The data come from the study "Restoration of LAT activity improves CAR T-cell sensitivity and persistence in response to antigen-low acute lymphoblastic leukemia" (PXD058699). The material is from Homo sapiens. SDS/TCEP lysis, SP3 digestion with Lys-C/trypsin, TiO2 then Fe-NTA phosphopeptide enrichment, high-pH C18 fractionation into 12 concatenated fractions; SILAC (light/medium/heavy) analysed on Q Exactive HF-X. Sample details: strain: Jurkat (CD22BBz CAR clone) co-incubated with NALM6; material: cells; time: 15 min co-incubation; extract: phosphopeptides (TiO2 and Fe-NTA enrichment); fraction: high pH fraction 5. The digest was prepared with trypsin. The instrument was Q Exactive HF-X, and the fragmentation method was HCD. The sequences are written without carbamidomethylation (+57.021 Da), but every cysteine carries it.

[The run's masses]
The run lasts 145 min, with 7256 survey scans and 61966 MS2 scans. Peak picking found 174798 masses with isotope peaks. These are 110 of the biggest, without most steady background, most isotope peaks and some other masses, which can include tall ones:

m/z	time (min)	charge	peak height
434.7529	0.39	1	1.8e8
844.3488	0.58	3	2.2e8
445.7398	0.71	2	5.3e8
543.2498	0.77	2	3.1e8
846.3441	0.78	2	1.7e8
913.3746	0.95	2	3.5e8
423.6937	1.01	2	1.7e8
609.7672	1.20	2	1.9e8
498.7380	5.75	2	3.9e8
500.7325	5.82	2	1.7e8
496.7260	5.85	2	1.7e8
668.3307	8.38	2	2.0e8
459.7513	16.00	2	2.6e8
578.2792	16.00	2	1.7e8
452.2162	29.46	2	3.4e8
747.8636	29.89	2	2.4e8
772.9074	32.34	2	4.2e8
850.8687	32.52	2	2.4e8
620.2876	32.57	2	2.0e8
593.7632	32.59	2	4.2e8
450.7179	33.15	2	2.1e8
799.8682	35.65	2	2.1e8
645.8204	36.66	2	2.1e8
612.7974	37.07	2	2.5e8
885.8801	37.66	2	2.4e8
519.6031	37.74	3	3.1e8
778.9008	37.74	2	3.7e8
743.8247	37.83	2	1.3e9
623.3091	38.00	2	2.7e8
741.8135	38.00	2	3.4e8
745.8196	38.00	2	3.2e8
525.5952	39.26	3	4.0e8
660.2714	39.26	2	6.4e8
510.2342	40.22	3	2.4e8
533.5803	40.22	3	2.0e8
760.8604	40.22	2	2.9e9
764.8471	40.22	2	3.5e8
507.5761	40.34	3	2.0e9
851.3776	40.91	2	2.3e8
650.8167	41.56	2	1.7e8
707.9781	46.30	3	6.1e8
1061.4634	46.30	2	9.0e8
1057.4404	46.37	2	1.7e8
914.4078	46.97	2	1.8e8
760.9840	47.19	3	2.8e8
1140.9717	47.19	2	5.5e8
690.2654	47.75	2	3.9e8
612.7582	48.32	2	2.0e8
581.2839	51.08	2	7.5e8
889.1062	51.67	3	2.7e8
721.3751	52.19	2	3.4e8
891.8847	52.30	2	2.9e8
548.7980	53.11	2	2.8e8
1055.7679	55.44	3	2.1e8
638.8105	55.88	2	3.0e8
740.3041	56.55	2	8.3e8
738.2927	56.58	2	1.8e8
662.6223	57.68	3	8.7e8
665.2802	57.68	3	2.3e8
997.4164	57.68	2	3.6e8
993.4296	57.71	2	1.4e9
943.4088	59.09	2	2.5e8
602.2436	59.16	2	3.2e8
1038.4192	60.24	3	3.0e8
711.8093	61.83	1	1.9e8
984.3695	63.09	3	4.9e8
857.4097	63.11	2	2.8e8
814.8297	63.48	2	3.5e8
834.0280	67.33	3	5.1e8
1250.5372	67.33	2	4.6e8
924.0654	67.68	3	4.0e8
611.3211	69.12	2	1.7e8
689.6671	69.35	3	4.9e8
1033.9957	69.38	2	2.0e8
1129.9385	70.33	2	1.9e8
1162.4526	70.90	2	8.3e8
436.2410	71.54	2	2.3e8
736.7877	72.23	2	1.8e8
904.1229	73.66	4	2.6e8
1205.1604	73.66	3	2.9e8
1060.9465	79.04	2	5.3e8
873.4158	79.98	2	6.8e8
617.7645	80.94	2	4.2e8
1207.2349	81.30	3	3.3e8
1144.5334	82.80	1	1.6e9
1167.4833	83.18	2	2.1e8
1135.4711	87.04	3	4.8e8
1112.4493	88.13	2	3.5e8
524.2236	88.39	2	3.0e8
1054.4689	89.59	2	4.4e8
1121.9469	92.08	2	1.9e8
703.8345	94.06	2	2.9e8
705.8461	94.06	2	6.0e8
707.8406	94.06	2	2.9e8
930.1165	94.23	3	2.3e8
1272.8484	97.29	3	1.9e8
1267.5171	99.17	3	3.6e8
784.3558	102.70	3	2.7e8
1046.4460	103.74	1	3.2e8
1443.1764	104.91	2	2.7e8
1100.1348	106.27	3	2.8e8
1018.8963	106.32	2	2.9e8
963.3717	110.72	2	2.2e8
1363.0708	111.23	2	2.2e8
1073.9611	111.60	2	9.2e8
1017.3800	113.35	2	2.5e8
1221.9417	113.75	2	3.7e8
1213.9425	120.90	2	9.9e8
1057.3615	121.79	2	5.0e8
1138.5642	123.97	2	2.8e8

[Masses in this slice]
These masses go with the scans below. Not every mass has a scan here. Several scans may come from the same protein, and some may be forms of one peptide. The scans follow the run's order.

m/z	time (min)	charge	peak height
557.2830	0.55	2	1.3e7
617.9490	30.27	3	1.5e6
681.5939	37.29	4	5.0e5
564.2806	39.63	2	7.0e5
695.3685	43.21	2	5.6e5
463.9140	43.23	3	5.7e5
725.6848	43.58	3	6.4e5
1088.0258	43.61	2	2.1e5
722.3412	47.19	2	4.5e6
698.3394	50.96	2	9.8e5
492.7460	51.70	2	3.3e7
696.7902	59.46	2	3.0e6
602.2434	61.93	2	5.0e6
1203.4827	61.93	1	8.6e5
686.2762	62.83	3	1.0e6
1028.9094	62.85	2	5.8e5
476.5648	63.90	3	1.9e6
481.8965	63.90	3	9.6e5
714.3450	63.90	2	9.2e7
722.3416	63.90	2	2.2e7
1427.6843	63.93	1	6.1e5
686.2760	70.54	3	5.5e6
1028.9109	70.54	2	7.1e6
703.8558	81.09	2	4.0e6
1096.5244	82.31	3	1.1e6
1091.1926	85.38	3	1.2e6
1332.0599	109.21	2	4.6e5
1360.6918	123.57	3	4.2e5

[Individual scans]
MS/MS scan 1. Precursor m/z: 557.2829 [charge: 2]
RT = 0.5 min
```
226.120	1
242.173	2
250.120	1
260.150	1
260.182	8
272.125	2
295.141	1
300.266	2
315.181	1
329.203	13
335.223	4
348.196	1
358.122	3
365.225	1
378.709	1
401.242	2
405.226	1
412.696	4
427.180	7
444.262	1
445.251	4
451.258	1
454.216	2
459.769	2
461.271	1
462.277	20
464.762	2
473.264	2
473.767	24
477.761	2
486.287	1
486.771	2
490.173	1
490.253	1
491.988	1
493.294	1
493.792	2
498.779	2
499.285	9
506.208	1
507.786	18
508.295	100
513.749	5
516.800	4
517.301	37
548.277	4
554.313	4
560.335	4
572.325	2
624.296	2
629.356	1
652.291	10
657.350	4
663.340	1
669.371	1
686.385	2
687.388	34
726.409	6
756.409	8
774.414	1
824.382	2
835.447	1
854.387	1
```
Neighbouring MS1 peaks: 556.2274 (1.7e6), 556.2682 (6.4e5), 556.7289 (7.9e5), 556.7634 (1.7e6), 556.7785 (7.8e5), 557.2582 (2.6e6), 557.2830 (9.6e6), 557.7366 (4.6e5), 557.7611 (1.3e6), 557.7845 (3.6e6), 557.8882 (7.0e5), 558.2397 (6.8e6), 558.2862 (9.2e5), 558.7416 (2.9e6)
Peptide: R[Label:13C(6)]PS[Phospho]PQPSPR[Label:13C(6)] - strong
Matched peaks: 365.23 y3, 462.28 y4, 687.39 y6, 854.39 y7, 260.18 b2, 427.18 b3, 652.29 b5, 348.20 y3-NH3, 444.26 y4-H2O, 445.25 y4-NH3, 572.33 y5-H2O, 669.37 y6-H2O, 756.41 y7-H3PO4, 378.71 y7-H3PO4(2+), 242.17 b2-H2O, 329.20 b3-H3PO4, 554.31 b5-H3PO4, 835.45 b8-H3PO4, 624.30 a5, 508.30 precursor-H3PO4(2+), 548.28 precursor-H2O(2+), 226.12 internal-PQ, 490.17 internal-PS[Phospho]PQ

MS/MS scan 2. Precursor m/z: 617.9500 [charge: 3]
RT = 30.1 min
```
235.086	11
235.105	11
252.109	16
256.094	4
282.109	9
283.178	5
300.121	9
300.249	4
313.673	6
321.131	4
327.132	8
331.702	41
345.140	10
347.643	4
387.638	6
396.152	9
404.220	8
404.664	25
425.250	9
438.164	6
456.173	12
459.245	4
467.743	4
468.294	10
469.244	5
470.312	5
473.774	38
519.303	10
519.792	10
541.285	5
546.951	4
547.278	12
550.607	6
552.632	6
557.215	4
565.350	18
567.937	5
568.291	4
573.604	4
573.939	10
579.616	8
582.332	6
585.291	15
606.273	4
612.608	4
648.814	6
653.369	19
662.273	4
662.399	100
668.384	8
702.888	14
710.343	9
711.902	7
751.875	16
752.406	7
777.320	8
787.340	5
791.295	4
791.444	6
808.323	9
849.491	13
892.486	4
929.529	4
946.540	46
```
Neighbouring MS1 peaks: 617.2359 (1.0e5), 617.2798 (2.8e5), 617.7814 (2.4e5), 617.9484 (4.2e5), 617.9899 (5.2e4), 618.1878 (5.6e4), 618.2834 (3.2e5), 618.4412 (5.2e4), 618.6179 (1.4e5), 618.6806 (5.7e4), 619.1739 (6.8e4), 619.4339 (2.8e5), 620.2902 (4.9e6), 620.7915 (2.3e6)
Peptide: NHS[Phospho]GS[Phospho]R[Label:13C(6)]TPPVALNSSR[Label:13C(6)] - weak; else NHS[Phospho]GSR[Label:13C(6)]T[Phospho]PPVALNSSR[Label:13C(6)] - very weak
Localization is not certain.
Matched peaks under the best match: 469.24 y4, 582.33 y5, 653.37 y6, 849.49 y8, 425.25 y8(2+), 946.54 y9, 473.77 y9(2+), 252.11 b2, 929.53 y9-NH3, 668.38 y13-H3PO4(2+), 751.88 y14-H3PO4(2+), 235.09 b2-NH3, 321.13 b3-H3PO4, 808.32 b7-H3PO4, 404.66 b7-H3PO4(2+), 585.29 precursor-H3PO4(3+)

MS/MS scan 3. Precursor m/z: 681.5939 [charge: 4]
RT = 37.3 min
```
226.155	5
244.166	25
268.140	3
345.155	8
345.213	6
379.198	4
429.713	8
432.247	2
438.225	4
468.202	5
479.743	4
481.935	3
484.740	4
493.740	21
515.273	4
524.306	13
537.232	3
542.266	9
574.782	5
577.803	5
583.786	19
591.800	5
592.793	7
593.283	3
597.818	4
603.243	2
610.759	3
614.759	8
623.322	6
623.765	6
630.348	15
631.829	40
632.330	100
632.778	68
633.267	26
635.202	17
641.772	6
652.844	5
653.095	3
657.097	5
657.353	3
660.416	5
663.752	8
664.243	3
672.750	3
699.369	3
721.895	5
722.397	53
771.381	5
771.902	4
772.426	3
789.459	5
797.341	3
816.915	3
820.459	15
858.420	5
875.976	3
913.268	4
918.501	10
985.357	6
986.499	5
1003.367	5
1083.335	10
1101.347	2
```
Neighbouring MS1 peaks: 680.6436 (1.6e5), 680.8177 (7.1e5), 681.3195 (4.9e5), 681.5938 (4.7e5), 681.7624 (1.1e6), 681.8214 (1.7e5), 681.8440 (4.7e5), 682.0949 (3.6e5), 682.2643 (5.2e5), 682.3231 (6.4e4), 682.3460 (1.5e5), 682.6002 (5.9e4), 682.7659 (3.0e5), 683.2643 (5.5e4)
Peptide: R[Label:13C(6)]VDAGHTDQPVPSGSVGGPAR[Label:13C(6)]PAS[Phospho]GPR[Label:13C(6)] - very weak; else R[Label:13C(6)]VDAGHTDQPVPSGS[Phospho]VGGPAR[Label:13C(6)]PASGPR[Label:13C(6)] - very weak
Localization is not certain.
Matched peaks under the best match: 771.38 y16(2+), 858.42 b8, 429.71 b8(2+), 493.74 b9(2+), 542.27 b10(2+), 591.80 b11(2+), 630.35 y14-H3PO4(2+), 722.40 y16-H3PO4(2+), 820.46 y18-H3PO4(2+), 484.74 b9-H2O(2+), 657.10 precursor-H3PO4(4+), 657.35 precursor-H3PO4(4+) 13C

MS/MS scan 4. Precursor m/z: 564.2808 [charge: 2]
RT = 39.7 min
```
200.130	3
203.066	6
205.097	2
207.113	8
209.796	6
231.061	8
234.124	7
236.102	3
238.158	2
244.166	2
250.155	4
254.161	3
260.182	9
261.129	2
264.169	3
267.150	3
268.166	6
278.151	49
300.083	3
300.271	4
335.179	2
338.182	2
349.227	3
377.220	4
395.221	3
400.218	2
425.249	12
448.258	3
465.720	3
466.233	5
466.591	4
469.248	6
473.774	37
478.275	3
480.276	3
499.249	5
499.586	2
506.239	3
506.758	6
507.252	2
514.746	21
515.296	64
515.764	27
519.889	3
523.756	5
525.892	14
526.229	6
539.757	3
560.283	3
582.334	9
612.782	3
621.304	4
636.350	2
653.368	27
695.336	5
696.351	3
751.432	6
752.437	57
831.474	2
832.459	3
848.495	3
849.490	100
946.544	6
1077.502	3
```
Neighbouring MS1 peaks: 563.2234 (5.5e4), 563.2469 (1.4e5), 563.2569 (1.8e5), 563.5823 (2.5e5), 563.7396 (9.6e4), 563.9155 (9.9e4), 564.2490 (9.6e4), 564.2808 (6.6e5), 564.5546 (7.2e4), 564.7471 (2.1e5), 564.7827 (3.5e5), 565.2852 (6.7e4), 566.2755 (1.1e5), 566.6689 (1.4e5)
Peptide: T[Phospho]PPVALNSSR[Label:13C(6)] - very strong
Matched peaks: 469.25 y4, 582.33 y5, 653.37 y6, 752.44 y7, 849.49 y8, 425.25 y8(2+), 946.54 y9, 473.77 y9(2+), 338.18 y3-NH3, 831.47 y8-H2O, 832.46 y8-NH3, 278.15 b3-H3PO4, 377.22 b4-H3PO4, 448.26 b5-H3PO4, 515.30 precursor-H3PO4(2+), 268.17 internal-PVA

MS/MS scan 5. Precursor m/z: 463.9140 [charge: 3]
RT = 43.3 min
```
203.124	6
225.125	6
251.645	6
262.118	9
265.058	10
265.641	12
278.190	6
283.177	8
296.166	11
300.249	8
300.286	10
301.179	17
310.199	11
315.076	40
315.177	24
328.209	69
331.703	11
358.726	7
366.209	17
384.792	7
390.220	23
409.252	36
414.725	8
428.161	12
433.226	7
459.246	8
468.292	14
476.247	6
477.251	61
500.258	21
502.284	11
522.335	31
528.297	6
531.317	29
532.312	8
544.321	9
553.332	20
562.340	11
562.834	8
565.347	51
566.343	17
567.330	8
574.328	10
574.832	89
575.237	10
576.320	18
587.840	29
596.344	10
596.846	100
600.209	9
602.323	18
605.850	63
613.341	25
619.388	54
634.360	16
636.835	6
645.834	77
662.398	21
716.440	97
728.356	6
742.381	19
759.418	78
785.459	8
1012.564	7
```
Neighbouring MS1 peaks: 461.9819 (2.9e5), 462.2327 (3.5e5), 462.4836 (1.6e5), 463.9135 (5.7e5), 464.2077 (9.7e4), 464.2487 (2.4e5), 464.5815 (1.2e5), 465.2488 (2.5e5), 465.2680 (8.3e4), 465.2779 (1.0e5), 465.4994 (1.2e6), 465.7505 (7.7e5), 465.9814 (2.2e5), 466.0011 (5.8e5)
Peptide: VSGR[Label:13C(6)]TS[Phospho]PPLLDR[Label:13C(6)] - strong; else VSGR[Label:13C(6)]T[Phospho]SPPLLDR[Label:13C(6)] - very weak
Localization is not certain.
Matched peaks under the best match: 296.17 y2, 409.25 y3, 522.34 y4, 619.39 y5, 310.20 y5(2+), 716.44 y6, 358.73 y6(2+), 602.32 y10(2+), 645.83 y11(2+), 785.46 y7-H3PO4, 553.33 y10-H3PO4(2+), 596.85 y11-H3PO4(2+), 636.84 y11-H2O(2+), 576.32 b6-H3PO4

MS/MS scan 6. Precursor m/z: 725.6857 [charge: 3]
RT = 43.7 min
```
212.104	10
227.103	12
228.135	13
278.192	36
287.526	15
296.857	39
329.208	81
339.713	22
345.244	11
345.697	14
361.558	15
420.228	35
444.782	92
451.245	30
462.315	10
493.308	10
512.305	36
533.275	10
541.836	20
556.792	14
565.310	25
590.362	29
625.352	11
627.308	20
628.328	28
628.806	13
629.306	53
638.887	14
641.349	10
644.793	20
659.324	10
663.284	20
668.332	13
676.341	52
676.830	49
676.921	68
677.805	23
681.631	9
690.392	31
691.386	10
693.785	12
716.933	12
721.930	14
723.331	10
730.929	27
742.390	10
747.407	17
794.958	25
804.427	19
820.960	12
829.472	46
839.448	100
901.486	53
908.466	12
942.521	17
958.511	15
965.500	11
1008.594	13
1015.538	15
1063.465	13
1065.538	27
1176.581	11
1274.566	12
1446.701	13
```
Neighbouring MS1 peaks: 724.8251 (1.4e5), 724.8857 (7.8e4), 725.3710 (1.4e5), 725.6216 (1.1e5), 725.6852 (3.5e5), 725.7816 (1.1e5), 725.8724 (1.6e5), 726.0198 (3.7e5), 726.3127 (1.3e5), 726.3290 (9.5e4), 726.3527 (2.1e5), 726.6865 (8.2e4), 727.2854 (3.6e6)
Peptide: S[Phospho]PAR[Label:13C(6)]PQPGEGPGGPGGPPEVSR[Label:13C(6)] - strong
Matched peaks: 690.39 y6, 345.70 y6(2+), 747.41 y7, 804.43 y8, 901.49 y9, 451.25 y9(2+), 958.51 y10, 1015.54 y11, 556.79 y12(2+), 723.33 b6, 1063.47 b10, 1274.57 b13, 625.35 b6-H3PO4, 908.47 b9-H3PO4, 965.50 b10-H3PO4, 1176.58 b13-H3PO4, 677.81 b14-NH3(2+), 212.10 internal-GPG

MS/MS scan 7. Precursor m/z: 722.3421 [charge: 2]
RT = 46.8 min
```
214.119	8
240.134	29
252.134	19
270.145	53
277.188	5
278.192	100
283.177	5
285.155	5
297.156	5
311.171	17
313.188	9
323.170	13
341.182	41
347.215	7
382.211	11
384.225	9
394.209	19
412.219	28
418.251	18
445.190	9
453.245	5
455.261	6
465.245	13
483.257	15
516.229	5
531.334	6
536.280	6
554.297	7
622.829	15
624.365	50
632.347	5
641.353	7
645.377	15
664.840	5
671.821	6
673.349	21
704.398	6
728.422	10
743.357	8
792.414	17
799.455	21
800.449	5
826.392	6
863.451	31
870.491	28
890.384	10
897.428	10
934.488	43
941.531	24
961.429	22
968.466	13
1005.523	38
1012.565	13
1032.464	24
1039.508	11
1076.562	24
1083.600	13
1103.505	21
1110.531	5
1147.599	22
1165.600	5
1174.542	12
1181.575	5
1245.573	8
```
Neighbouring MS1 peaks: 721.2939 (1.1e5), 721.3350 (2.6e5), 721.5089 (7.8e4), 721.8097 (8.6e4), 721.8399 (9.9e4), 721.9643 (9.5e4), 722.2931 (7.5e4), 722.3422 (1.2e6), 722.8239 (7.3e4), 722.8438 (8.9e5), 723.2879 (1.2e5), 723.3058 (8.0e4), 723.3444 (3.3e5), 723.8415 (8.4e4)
Peptide: TPAAAAAM[Oxidation]NLAS[Phospho]PR[Label:13C(6)] - very strong
Matched peaks: 278.19 y2, 445.19 y3, 516.23 y4, 743.36 y6, 890.38 y7, 961.43 y8, 1032.46 y9, 1103.51 y10, 1174.54 y11, 1245.57 y12, 671.82 y13(2+), 270.15 b3, 341.18 b4, 412.22 b5, 483.26 b6, 554.30 b7, 347.22 y3-H3PO4, 418.25 y4-H3PO4, 531.33 y5-H3PO4, 645.38 y6-H3PO4, 792.41 y7-H3PO4, 826.39 y7-CH4SO, 863.45 y8-H3PO4, 897.43 y8-CH4SO, 934.49 y9-H3PO4, 968.47 y9-CH4SO, 1005.52 y10-H3PO4, 1039.51 y10-CH4SO, 1076.56 y11-H3PO4, 1147.60 y12-H3PO4, 1181.58 y12-CH4SO, 622.83 y13-H3PO4(2+), 252.13 b3-H2O, 323.17 b4-H2O, 394.21 b5-H2O, 465.25 b6-H2O, 536.28 b7-H2O, 313.19 a4, 384.23 a5, 455.26 a6, 673.35 precursor-H3PO4(2+), 214.12 internal-AAA, 240.13 internal-PAA, 285.16 internal-AAAA, 311.17 internal-PAAA, 382.21 internal-PAAAA, 453.25 internal-PAAAAA

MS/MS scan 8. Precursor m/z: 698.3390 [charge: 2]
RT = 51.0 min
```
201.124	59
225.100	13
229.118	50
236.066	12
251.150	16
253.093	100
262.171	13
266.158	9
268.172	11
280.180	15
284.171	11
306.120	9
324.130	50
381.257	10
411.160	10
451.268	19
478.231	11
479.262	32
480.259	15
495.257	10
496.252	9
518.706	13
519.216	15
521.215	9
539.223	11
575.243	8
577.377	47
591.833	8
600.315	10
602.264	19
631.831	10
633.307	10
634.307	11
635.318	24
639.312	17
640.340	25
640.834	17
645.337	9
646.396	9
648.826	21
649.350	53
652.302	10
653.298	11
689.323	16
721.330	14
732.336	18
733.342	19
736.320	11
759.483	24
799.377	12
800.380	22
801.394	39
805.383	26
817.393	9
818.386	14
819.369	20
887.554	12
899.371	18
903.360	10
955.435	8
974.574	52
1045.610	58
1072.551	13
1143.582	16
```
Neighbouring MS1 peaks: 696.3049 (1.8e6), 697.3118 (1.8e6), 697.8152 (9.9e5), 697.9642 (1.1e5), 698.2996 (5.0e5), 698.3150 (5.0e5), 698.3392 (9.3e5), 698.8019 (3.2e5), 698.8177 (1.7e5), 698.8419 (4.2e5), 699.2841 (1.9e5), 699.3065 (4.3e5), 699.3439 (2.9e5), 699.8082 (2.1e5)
Peptide: DHASQLS[Phospho]PVLSR[Label:13C(6)] - very strong
Matched peaks: 268.17 y2, 381.26 y3, 577.38 y5, 1072.55 y9, 1143.58 y10, 640.83 y11(2+), 253.09 b2, 324.13 b3, 411.16 b4, 539.22 b5, 652.30 b6, 646.40 y6-H3PO4, 759.48 y7-H3PO4, 887.55 y8-H3PO4, 974.57 y9-H3PO4, 1045.61 y10-H3PO4, 591.83 y11-H3PO4(2+), 631.83 y11-H2O(2+), 306.12 b3-H2O, 521.22 b5-H2O, 721.33 b7-H3PO4, 818.39 b8-H3PO4, 225.10 a2, 649.35 precursor-H3PO4(2+), 201.12 internal-LS

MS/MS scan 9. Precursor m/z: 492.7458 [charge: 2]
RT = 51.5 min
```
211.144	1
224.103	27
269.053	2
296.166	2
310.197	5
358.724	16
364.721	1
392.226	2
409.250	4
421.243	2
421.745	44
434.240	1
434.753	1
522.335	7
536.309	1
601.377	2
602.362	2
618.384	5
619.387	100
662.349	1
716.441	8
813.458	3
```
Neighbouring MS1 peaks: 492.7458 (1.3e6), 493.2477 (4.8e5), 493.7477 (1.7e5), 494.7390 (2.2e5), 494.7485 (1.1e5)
Compared with scan 5, the neutral mass is about 405.24 Da lighter. Shared peaks include that scan's y2, y3, y4, y5, y5(2+), y6 and y6(2+).
Peptide: TS[Phospho]PPLLDR[Label:13C(6)] - moderate; else T[Phospho]SPPLLDR[Label:13C(6)] - very weak
Localization is not certain.
Matched peaks under the best match: 296.17 y2, 409.25 y3, 522.34 y4, 619.39 y5, 310.20 y5(2+), 716.44 y6, 358.72 y6(2+), 269.05 b2, 392.23 y3-NH3, 601.38 y5-H2O, 602.36 y5-NH3, 211.14 internal-PL, 536.31 internal-PPLLD

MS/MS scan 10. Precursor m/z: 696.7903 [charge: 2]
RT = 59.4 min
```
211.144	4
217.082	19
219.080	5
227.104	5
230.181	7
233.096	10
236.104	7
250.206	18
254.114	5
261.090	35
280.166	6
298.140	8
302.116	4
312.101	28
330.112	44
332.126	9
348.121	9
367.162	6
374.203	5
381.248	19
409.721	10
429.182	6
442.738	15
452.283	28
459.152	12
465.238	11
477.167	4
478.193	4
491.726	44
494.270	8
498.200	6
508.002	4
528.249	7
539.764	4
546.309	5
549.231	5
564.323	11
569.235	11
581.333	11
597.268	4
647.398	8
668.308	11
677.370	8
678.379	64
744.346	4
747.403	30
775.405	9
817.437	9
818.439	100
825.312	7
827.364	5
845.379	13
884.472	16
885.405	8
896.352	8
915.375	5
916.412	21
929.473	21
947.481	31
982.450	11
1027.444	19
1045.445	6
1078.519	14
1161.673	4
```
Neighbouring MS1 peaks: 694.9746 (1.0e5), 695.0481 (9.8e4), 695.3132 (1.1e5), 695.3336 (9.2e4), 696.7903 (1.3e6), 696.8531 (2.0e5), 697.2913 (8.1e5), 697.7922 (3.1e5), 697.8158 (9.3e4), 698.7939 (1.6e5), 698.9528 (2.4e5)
Peptide: ESMEAS[Phospho]PEAMVK[Label:2H(4)] - very strong
Matched peaks: 250.21 y2, 381.25 y3, 452.28 y4, 581.33 y5, 678.38 y6, 845.38 y7, 916.41 y8, 1045.45 y9, 217.08 b2, 348.12 b3, 477.17 b4, 747.40 y7-H3PO4, 827.36 y7-H2O, 374.20 y7-H3PO4(2+), 818.44 y8-H3PO4, 409.72 y8-H3PO4(2+), 947.48 y9-H3PO4, 1027.44 y9-H2O, 1078.52 y10-H3PO4, 539.76 y10-H3PO4(2+), 330.11 b3-H2O, 459.15 b4-H2O, 219.08 internal-SM, 227.10 internal-PE, 233.10 internal-ME-CO, 261.09 internal-ME, 298.14 internal-PEA, 332.13 internal-MEA, 429.18 internal-PEAM, 528.25 internal-PEAMV

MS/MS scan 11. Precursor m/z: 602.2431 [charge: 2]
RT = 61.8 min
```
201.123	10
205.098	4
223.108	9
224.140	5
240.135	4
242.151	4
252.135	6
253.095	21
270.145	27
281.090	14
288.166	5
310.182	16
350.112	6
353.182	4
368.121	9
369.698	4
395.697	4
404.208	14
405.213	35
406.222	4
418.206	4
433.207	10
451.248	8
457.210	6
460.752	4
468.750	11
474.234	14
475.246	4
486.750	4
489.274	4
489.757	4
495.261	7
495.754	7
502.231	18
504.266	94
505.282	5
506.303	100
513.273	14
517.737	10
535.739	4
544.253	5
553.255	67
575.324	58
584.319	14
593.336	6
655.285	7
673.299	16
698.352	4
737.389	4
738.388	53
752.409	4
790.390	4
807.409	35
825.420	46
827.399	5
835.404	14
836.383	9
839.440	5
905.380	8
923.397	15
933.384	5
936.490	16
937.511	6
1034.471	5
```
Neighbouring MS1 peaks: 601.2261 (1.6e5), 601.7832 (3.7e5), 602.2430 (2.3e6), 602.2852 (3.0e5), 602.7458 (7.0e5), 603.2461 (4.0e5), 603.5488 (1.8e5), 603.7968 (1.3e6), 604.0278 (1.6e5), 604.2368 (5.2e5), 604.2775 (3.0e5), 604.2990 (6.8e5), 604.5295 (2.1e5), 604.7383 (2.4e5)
Peptide: S[Phospho]LSYS[Phospho]PVER[Label:13C(6)] - very strong
Matched peaks: 310.18 y2, 506.30 y4, 673.30 y5, 923.40 y7, 281.09 b2, 368.12 b3, 489.27 y4-NH3, 575.32 y5-H3PO4, 655.29 y5-H2O, 288.17 y5-H3PO4(2+), 738.39 y6-H3PO4, 369.70 y6-H3PO4(2+), 825.42 y7-H3PO4, 905.38 y7-H2O, 270.15 b3-H3PO4, 350.11 b3-H2O, 433.21 b4-H3PO4, 253.10 a2, 553.26 precursor-H3PO4(2+), 201.12 internal-LS

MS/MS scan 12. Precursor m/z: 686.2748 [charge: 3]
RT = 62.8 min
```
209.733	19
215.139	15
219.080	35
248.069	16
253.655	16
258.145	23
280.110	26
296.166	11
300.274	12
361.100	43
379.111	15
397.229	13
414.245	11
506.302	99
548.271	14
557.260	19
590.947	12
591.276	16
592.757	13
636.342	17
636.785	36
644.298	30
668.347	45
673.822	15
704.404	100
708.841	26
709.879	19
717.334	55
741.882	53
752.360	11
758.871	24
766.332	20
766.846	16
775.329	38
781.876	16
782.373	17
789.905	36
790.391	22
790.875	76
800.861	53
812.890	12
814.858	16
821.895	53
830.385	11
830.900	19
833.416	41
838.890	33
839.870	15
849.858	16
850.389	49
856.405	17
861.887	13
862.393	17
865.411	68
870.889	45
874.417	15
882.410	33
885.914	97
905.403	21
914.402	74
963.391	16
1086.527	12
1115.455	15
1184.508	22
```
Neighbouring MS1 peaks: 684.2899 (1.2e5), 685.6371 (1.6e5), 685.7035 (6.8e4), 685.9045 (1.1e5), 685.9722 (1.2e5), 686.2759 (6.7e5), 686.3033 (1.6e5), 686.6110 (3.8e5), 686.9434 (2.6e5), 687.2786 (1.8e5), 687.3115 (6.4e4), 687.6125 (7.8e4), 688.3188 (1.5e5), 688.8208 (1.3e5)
Peptide: MSCFSR[Label:13C(6)]PS[Phospho]M[Oxidation]S[Phospho]PTPLDR[Label:13C(6)] - strong
Matched peaks: 296.17 y2, 506.30 y4, 253.66 y4(2+), 704.40 y6, 766.33 y12(2+), 963.39 y15(2+), 219.08 b2, 379.11 b3, 775.33 b6, 1184.51 y10-H3PO4, 592.76 y10-H3PO4(2+), 673.82 y11-H3PO4(2+), 717.33 y12-H3PO4(2+), 790.88 y13-H3PO4(2+), 870.89 y14-H3PO4(2+), 914.40 y15-H3PO4(2+), 361.10 b3-H2O, 397.23 internal-FSR[Label:13C(6)], 557.26 internal-CFSR[Label:13C(6)]

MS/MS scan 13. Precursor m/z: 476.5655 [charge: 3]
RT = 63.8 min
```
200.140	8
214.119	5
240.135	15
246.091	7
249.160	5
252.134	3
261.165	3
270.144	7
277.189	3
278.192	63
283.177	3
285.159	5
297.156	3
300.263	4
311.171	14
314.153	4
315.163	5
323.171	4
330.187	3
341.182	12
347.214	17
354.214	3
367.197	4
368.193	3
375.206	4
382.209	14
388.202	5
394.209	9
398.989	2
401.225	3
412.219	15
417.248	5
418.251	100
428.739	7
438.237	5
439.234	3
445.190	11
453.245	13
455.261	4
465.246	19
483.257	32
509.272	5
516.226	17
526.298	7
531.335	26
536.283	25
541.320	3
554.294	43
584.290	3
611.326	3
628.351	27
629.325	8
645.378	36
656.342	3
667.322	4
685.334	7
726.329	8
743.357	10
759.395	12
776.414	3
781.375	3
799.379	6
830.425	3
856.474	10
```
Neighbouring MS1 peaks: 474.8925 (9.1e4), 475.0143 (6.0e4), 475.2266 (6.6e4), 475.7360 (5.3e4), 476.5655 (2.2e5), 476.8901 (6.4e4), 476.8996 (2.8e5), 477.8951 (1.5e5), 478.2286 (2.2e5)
Against scan 7, this peptide measures about 15.99 Da lighter. The peaks in common include that scan's b4, b5, b6, b7, y2, y3, y4 and y6.
Peptide: TPAAAAAMNLAS[Phospho]PR[Label:13C(6)] - very strong
Matched peaks: 278.19 y2, 445.19 y3, 516.23 y4, 315.16 y5(2+), 743.36 y6, 270.14 b3, 341.18 b4, 412.22 b5, 483.26 b6, 554.29 b7, 685.33 b8, 799.38 b9, 261.17 y2-NH3, 347.21 y3-H3PO4, 418.25 y4-H3PO4, 531.34 y5-H3PO4, 645.38 y6-H3PO4, 726.33 y6-NH3, 776.41 y7-H3PO4, 252.13 b3-H2O, 323.17 b4-H2O, 394.21 b5-H2O, 465.25 b6-H2O, 536.28 b7-H2O, 667.32 b8-H2O, 455.26 a6, 526.30 a7, 214.12 internal-AAA, 240.14 internal-PAA, 246.09 internal-MN, 285.16 internal-AAAA, 311.17 internal-PAAA, 382.21 internal-PAAAA, 453.25 internal-PAAAAA

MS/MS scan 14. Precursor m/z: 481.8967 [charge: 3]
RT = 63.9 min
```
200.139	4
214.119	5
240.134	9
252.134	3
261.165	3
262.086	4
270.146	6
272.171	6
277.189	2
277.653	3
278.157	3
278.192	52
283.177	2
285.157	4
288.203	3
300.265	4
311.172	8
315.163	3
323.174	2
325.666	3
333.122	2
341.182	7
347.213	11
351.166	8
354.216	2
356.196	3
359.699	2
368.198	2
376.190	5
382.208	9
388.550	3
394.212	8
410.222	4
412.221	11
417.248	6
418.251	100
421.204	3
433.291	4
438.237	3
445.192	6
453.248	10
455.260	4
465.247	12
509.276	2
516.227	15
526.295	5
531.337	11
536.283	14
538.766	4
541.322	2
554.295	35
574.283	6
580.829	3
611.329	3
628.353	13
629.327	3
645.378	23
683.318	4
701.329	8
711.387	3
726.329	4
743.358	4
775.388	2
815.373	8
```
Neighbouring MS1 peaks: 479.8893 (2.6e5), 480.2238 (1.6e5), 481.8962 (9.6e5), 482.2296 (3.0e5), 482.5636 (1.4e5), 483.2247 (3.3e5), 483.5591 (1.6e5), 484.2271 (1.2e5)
Same neutral mass as scan 7, in a different charge state, but 17 min later. Recurring here: scan 7's b3, b4, b5, b7, y2, y3, y4 and y6.
Peptide: TPAAAAAM[Oxidation]NLAS[Phospho]PR[Label:13C(6)] - very strong
Matched peaks: 278.19 y2, 445.19 y3, 516.23 y4, 315.16 y5(2+), 743.36 y6, 270.15 b3, 341.18 b4, 412.22 b5, 554.30 b7, 701.33 b8, 815.37 b9, 261.17 y2-NH3, 347.21 y3-H3PO4, 418.25 y4-H3PO4, 531.34 y5-H3PO4, 645.38 y6-H3PO4, 726.33 y6-NH3, 252.13 b3-H2O, 323.17 b4-H2O, 394.21 b5-H2O, 465.25 b6-H2O, 536.28 b7-H2O, 683.32 b8-H2O, 214.12 internal-AAA, 240.13 internal-PAA, 262.09 internal-M[Oxidation]N, 285.16 internal-AAAA, 311.17 internal-PAAA, 333.12 internal-AM[Oxidation]N, 382.21 internal-PAAAA, 453.25 internal-PAAAAA

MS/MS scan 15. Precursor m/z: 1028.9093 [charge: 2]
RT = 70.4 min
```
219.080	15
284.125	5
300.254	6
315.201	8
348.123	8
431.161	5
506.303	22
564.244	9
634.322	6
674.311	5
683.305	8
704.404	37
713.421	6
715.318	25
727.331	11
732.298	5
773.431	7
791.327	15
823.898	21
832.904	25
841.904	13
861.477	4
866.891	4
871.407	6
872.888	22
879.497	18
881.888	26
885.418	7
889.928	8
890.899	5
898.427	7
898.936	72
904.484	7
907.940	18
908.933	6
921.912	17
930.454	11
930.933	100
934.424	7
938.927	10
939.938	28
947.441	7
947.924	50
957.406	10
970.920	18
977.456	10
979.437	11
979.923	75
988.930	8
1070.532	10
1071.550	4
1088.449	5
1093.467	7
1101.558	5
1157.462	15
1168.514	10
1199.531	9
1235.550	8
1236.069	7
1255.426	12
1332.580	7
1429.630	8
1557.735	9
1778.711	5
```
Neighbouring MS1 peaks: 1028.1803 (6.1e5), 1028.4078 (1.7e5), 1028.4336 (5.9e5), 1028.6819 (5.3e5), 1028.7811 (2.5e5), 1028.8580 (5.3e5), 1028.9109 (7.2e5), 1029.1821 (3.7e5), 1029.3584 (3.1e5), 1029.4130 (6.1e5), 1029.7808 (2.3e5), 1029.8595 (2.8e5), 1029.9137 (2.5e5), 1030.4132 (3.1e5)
Peptide: M[Oxidation]SCFSR[Label:13C(6)]PS[Phospho]MS[Phospho]PTPLDR[Label:13C(6)] - strong
Matched peaks: 506.30 y4, 704.40 y6, 871.41 y7, 791.33 b6, 773.43 y7-H3PO4, 1168.51 y10-H3PO4, 727.33 b6-CH4SO, 957.41 b8-H3PO4, 1088.45 b9-H3PO4, 1255.43 b10-H3PO4, 1778.71 b15-H3PO4, 979.92 precursor-H3PO4(2+)

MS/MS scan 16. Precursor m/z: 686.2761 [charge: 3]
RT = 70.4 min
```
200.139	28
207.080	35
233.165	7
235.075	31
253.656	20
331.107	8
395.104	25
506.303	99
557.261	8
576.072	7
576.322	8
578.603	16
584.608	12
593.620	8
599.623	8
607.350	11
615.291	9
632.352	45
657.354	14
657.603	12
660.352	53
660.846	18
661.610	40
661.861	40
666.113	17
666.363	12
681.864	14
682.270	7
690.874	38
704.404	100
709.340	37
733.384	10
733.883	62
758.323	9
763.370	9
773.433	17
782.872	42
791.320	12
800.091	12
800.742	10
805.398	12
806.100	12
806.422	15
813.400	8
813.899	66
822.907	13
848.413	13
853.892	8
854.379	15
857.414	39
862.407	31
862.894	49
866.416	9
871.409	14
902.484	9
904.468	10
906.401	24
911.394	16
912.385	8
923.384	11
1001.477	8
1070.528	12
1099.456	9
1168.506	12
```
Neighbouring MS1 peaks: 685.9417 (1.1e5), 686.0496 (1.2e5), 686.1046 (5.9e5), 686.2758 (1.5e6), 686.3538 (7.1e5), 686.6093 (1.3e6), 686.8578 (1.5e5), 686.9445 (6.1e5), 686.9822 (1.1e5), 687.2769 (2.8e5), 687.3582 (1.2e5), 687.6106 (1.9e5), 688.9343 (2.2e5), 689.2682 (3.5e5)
Same neutral mass as scan 15, at another charge and at about the same time. Shared peaks include that scan's b6, y4, y6 and y7.
Peptide: M[Oxidation]SCFSR[Label:13C(6)]PS[Phospho]MS[Phospho]PTPLDR[Label:13C(6)] - strong; else M[Oxidation]SCFS[Phospho]R[Label:13C(6)]PSMS[Phospho]PTPLDR[Label:13C(6)] - very weak
Localization is not certain.
Matched peaks under the best match: 506.30 y4, 253.66 y4(2+), 607.35 y5, 704.40 y6, 871.41 y7, 758.32 y12(2+), 235.08 b2, 395.10 b3, 791.32 b6, 773.43 y7-H3PO4, 854.38 y7-NH3, 904.47 y8-H3PO4, 1168.51 y10-H3PO4, 709.34 y12-H3PO4(2+), 782.87 y13-H3PO4(2+), 862.89 y14-H3PO4(2+), 906.40 y15-H3PO4(2+), 331.11 b3-CH4SO, 207.08 a2, 557.26 internal-CFSR[Label:13C(6)]

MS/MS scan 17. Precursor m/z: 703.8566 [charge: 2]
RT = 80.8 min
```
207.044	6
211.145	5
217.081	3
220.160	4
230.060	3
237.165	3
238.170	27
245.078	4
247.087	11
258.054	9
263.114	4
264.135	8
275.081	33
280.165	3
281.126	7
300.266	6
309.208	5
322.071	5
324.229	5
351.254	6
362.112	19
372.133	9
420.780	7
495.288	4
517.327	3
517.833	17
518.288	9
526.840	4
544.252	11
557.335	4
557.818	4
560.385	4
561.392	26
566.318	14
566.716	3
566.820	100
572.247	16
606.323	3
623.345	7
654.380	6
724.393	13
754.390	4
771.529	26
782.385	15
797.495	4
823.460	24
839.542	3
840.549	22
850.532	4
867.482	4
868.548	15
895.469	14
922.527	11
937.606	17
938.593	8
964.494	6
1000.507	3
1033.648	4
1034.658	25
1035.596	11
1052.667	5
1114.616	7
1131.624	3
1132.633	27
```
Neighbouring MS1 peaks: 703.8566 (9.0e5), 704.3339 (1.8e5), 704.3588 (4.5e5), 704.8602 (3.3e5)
Peptide: NCPPS[Phospho]PLPLISK[Label:2H(4)] - very strong
Matched peaks: 238.17 y2, 351.25 y3, 561.39 y5, 771.53 y7, 518.29 y9(2+), 1132.63 y10, 566.82 y10(2+), 275.08 b2, 372.13 b3, 220.16 y2-H2O, 840.55 y8-H3PO4, 420.78 y8-H3PO4(2+), 937.61 y9-H3PO4, 1034.66 y10-H3PO4, 1114.62 y10-H2O, 517.83 y10-H3PO4(2+), 557.82 y10-H2O(2+), 258.05 b2-NH3, 247.09 a2, 211.15 internal-PL, 324.23 internal-LPL, 362.11 internal-PPS[Phospho], 572.25 internal-PPS[Phospho]PL

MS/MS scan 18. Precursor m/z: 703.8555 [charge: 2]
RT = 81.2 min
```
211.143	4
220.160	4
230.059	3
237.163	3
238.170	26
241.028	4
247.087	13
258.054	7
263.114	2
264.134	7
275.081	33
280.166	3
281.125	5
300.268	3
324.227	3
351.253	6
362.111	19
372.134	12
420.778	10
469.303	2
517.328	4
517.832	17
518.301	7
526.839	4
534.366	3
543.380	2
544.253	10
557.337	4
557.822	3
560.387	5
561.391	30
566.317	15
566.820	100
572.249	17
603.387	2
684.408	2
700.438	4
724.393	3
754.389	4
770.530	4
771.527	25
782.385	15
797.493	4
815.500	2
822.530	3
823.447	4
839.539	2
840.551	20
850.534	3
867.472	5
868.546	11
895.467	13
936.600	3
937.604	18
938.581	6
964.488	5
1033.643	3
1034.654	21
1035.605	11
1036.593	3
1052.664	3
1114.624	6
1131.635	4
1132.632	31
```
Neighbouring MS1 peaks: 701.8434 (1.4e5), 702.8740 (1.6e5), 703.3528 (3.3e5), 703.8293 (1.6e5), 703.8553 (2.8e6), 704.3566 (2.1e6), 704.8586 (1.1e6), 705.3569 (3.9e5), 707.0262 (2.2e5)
Same precursor as scan 17 and at about the same time. Recurring here: scan 17's b2, b3, y2, y3, y5, y7, y10 and y10(2+).
Peptide: NCPPS[Phospho]PLPLISK[Label:2H(4)] - very strong
Matched peaks: 238.17 y2, 351.25 y3, 561.39 y5, 771.53 y7, 1132.63 y10, 566.82 y10(2+), 275.08 b2, 372.13 b3, 220.16 y2-H2O, 543.38 y5-H2O, 840.55 y8-H3PO4, 420.78 y8-H3PO4(2+), 937.60 y9-H3PO4, 469.30 y9-H3PO4(2+), 1034.65 y10-H3PO4, 1114.62 y10-H2O, 517.83 y10-H3PO4(2+), 258.05 b2-NH3, 247.09 a2, 211.14 internal-PL, 324.23 internal-LPL, 362.11 internal-PPS[Phospho], 534.37 internal-PLPLI, 572.25 internal-PPS[Phospho]PL

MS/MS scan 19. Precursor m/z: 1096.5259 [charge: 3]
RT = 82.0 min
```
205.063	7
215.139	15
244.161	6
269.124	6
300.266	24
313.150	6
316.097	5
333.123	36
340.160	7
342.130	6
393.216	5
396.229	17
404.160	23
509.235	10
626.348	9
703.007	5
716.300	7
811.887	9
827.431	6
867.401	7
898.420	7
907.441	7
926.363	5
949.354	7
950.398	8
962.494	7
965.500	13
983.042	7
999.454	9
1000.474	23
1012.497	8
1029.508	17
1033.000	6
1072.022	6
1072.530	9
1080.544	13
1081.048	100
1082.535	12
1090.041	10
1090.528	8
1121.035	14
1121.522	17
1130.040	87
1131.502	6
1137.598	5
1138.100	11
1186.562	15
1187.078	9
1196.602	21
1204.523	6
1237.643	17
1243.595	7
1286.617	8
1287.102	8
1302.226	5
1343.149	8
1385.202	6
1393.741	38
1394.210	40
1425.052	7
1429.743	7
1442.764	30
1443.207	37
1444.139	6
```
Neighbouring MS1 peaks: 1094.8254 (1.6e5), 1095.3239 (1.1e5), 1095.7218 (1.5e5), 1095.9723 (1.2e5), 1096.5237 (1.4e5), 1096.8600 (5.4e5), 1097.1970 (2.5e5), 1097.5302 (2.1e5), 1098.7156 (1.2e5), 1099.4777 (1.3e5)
Peptide: M[Oxidation]GQAPSQSLLPPAQDQPR[Label:13C(6)]S[Phospho]PVPSAFSDQSR[Label:13C(6)] - strong
Matched peaks: 396.23 y3, 1000.47 y9, 1196.60 y11, 811.89 y14(2+), 1033.00 y18(2+), 1130.04 y20(2+), 1186.56 y21(2+), 1286.62 y23(2+), 205.06 b2, 333.12 b3, 404.16 b4, 716.30 b7, 1029.51 b10, 1082.54 y10-NH3, 867.40 y15-NH3(2+), 1081.05 y20-H3PO4(2+), 1121.04 y20-H2O(2+), 1121.52 y20-NH3(2+), 1137.60 y21-H3PO4(2+), 1237.64 y23-H3PO4(2+), 1393.74 y26-H3PO4(2+), 269.12 b3-CH4SO, 316.10 b3-NH3, 340.16 b4-CH4SO, 898.42 b9-H2O, 965.50 b10-CH4SO, 1090.53 precursor-H2O(3+), 313.15 internal-PSQ, 509.24 internal-PPAQD, 626.35 internal-PSQSLL, 1138.10 y21-H3PO4(2+) 13C

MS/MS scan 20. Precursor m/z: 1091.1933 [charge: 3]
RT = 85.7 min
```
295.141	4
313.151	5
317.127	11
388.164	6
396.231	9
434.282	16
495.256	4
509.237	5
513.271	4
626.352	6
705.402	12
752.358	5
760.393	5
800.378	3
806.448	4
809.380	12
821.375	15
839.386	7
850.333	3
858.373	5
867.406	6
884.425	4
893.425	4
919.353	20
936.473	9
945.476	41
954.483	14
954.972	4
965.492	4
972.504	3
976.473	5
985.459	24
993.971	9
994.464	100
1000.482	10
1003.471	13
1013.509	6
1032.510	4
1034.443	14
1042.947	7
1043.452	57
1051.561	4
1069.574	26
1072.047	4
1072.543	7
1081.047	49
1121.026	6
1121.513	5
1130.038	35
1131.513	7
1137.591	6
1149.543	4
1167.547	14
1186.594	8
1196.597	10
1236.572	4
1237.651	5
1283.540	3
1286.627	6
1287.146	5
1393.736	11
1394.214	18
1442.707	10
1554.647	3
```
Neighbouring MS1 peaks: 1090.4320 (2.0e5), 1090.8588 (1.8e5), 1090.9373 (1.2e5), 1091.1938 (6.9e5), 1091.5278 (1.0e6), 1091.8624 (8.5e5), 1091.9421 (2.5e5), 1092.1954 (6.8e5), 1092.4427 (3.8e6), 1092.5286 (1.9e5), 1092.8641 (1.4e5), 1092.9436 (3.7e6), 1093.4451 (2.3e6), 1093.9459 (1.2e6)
Compared with scan 19, the neutral mass is about 16.00 Da lighter. The peaks in common include that scan's y3, y9, y11, y20(2+) and y23(2+). Moved by the same mass: that scan's b3 to 317.13, b4 to 388.16, b10 to 1013.51.
Peptide: MGQAPSQSLLPPAQDQPR[Label:13C(6)]S[Phospho]PVPSAFSDQSR[Label:13C(6)] - strong
Matched peaks: 396.23 y3, 1000.48 y9, 1196.60 y11, 1130.04 y20(2+), 1286.63 y23(2+), 1442.71 y26(2+), 317.13 b3, 388.16 b4, 1013.51 b10, 867.41 y15-NH3(2+), 1032.51 y19-H3PO4(2+), 1081.05 y20-H3PO4(2+), 1121.03 y20-H2O(2+), 1121.51 y20-NH3(2+), 1137.59 y21-H3PO4(2+), 1237.65 y23-H3PO4(2+), 1393.74 y26-H3PO4(2+), 295.14 internal-PSQ-H2O, 313.15 internal-PSQ, 509.24 internal-PPAQD, 626.35 internal-PSQSLL

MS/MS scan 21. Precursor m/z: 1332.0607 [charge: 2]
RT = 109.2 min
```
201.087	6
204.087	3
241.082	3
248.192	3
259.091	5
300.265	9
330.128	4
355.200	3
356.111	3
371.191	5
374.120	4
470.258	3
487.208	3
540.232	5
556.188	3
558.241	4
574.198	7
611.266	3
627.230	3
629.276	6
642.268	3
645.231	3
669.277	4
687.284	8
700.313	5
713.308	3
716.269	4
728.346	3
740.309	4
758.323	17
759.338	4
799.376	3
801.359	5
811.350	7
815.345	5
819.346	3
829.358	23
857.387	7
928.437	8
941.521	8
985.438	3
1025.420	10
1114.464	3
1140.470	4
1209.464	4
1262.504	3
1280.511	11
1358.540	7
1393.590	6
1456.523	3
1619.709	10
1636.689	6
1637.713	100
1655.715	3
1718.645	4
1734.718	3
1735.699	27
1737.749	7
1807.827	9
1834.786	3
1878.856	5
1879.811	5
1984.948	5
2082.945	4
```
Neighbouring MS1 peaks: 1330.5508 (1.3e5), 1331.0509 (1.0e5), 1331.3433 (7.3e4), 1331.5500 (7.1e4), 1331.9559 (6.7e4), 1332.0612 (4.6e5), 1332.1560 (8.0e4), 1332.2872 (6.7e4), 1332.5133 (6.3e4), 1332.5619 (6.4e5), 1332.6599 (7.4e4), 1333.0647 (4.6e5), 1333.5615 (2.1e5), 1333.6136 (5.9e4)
Peptide: AEEEDLAAVPFLAS[Phospho]DNEEEEDEK[Label:2H(4)] - very strong
Matched peaks: 1025.42 y8, 1735.70 y14, 1834.79 y15, 201.09 b2, 330.13 b3, 574.20 b5, 687.28 b6, 758.32 b7, 829.36 b8, 928.44 b9, 1209.46 y10-H3PO4, 1280.51 y11-H3PO4, 1393.59 y12-H3PO4, 1637.71 y14-H3PO4, 1718.65 y14-NH3, 819.35 y14-H3PO4(2+), 1807.83 y16-H3PO4, 1878.86 y17-H3PO4, 556.19 b5-H2O, 669.28 b6-H2O, 740.31 b7-H2O, 811.35 b8-H2O, 1734.72 b16-H2O, 801.36 a8, 241.08 internal-EE-H2O, 259.09 internal-EE, 356.11 internal-EED-H2O, 371.19 internal-DLAA, 374.12 internal-EED

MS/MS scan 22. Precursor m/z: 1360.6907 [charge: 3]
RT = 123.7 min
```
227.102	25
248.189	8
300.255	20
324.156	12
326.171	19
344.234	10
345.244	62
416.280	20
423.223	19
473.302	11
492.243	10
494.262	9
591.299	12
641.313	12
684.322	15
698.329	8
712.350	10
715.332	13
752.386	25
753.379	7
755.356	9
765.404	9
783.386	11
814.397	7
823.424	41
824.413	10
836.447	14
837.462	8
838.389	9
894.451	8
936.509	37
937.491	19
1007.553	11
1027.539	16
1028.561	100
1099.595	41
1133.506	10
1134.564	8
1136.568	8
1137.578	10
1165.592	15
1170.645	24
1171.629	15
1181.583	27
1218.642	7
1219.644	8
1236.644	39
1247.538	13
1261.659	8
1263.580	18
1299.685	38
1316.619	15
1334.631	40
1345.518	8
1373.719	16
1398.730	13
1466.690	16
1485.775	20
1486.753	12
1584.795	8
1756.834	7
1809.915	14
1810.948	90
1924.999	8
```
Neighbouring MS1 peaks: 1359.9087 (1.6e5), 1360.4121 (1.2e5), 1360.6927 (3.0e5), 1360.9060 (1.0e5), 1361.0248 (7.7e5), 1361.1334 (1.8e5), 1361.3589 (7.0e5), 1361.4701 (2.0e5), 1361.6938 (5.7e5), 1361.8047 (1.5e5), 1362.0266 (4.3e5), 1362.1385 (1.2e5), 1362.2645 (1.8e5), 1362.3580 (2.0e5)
Peptide: VSIVAS[Phospho]PEASLEAPPEVSLEALPEVSVEAAPEGSLEAPPK[Label:2H(4)] - moderate; else VS[Phospho]IVASPEASLEAPPEVSLEALPEVSVEAAPEGSLEAPPK[Label:2H(4)] - very weak
Localization is not certain.
Matched peaks under the best match: 248.19 y2, 345.24 y3, 416.28 y4, 1028.56 y10, 1099.60 y11, 1170.65 y12, 1299.69 y13, 1398.73 y14, 1485.78 y15, 1810.95 y18, 1373.72 y27(2+), 1134.56 b11, 1263.58 b12, 1334.63 b13, 1756.83 b17, 765.40 b8-H3PO4, 836.45 b9-H3PO4, 1165.59 b12-H3PO4, 1236.64 b13-H3PO4, 1316.62 b13-H2O, 227.10 internal-PE, 324.16 internal-PPE, 326.17 internal-PEV, 423.22 internal-PPEV, 641.31 internal-PEVSVE

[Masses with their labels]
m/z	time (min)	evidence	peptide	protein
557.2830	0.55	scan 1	R[Label:13C(6)]PS[Phospho]PQPSPR[Label:13C(6)]	SRRM2
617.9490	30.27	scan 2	NHS[Phospho]GS[Phospho]R[Label:13C(6)]TPPVALNSSR[Label:13C(6)] (site uncertain)	SRRM2
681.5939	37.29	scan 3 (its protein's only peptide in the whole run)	R[Label:13C(6)]VDAGHTDQPVPSGSVGGPAR[Label:13C(6)]PAS[Phospho]GPR[Label:13C(6)] (only a guess)	ZC3H3, if the peptide is right (rests on one peptide)
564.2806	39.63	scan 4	T[Phospho]PPVALNSSR[Label:13C(6)]	SRRM2
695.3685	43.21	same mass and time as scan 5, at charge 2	VSGR[Label:13C(6)]TS[Phospho]PPLLDR[Label:13C(6)] (site uncertain)	SRRM2
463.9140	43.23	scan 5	VSGR[Label:13C(6)]TS[Phospho]PPLLDR[Label:13C(6)] (site uncertain)	SRRM2
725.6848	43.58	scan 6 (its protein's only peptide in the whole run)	S[Phospho]PAR[Label:13C(6)]PQPGEGPGGPGGPPEVSR[Label:13C(6)]	PLEKHA4 (rests on one peptide)
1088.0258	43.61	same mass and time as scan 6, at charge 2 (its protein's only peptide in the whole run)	S[Phospho]PAR[Label:13C(6)]PQPGEGPGGPGGPPEVSR[Label:13C(6)]	PLEKHA4 (rests on one peptide)
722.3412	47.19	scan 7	TPAAAAAM[Oxidation]NLAS[Phospho]PR[Label:13C(6)]	SRRM2
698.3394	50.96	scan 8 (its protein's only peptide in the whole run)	DHASQLS[Phospho]PVLSR[Label:13C(6)]	ZC3H3 (rests on one peptide)
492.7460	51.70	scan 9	TS[Phospho]PPLLDR[Label:13C(6)] (site uncertain)	SRRM2
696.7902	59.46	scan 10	ESMEAS[Phospho]PEAMVK[Label:2H(4)]	MAP7D3
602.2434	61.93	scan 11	S[Phospho]LSYS[Phospho]PVER[Label:13C(6)]	SRRM2
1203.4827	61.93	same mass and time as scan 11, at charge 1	S[Phospho]LSYS[Phospho]PVER[Label:13C(6)]	SRRM2
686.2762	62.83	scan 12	MSCFSR[Label:13C(6)]PS[Phospho]M[Oxidation]S[Phospho]PTPLDR[Label:13C(6)]	SRRM2
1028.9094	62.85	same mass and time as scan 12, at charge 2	MSCFSR[Label:13C(6)]PS[Phospho]M[Oxidation]S[Phospho]PTPLDR[Label:13C(6)]	SRRM2
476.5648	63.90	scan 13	TPAAAAAMNLAS[Phospho]PR[Label:13C(6)]	SRRM2
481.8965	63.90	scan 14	TPAAAAAM[Oxidation]NLAS[Phospho]PR[Label:13C(6)]	SRRM2
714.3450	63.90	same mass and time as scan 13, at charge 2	TPAAAAAMNLAS[Phospho]PR[Label:13C(6)]	SRRM2
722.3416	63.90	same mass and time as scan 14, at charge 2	TPAAAAAM[Oxidation]NLAS[Phospho]PR[Label:13C(6)]	SRRM2
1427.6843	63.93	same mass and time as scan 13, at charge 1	TPAAAAAMNLAS[Phospho]PR[Label:13C(6)]	SRRM2
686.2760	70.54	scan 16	M[Oxidation]SCFSR[Label:13C(6)]PS[Phospho]MS[Phospho]PTPLDR[Label:13C(6)] (site uncertain)	SRRM2
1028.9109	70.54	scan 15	M[Oxidation]SCFSR[Label:13C(6)]PS[Phospho]MS[Phospho]PTPLDR[Label:13C(6)]	SRRM2
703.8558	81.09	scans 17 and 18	NCPPS[Phospho]PLPLISK[Label:2H(4)]	MAP7D3
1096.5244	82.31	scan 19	M[Oxidation]GQAPSQSLLPPAQDQPR[Label:13C(6)]S[Phospho]PVPSAFSDQSR[Label:13C(6)]	SRRM2
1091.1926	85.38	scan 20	MGQAPSQSLLPPAQDQPR[Label:13C(6)]S[Phospho]PVPSAFSDQSR[Label:13C(6)]	SRRM2
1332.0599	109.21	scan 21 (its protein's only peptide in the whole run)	AEEEDLAAVPFLAS[Phospho]DNEEEEDEK[Label:2H(4)]	HERC2 (rests on one peptide)
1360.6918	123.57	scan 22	VSIVAS[Phospho]PEASLEAPPEVSLEALPEVSVEAAPEGSLEAPPK[Label:2H(4)] (site uncertain)	MAP7D3

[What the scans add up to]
- Scans 1, 2, 4, 5, 7, 9, 11, 12, 13, 14, 15, 16, 19 and 20: 9 peptides of Serine/arginine repetitive matrix protein 2 (SRRM2, Q9UQ35). These scans cover residues 2098-2129, 2261-2274, 2393-2404, 2431-2460, 2690-2698 and 2700-2708 of its 2752 residues.
- Scans 10, 17, 18 and 22: 3 peptides of MAP7 domain-containing protein 3 (MAP7D3, Q8IWC1). These scans cover residues 380-419, 436-447 and 520-531 of its 876 residues.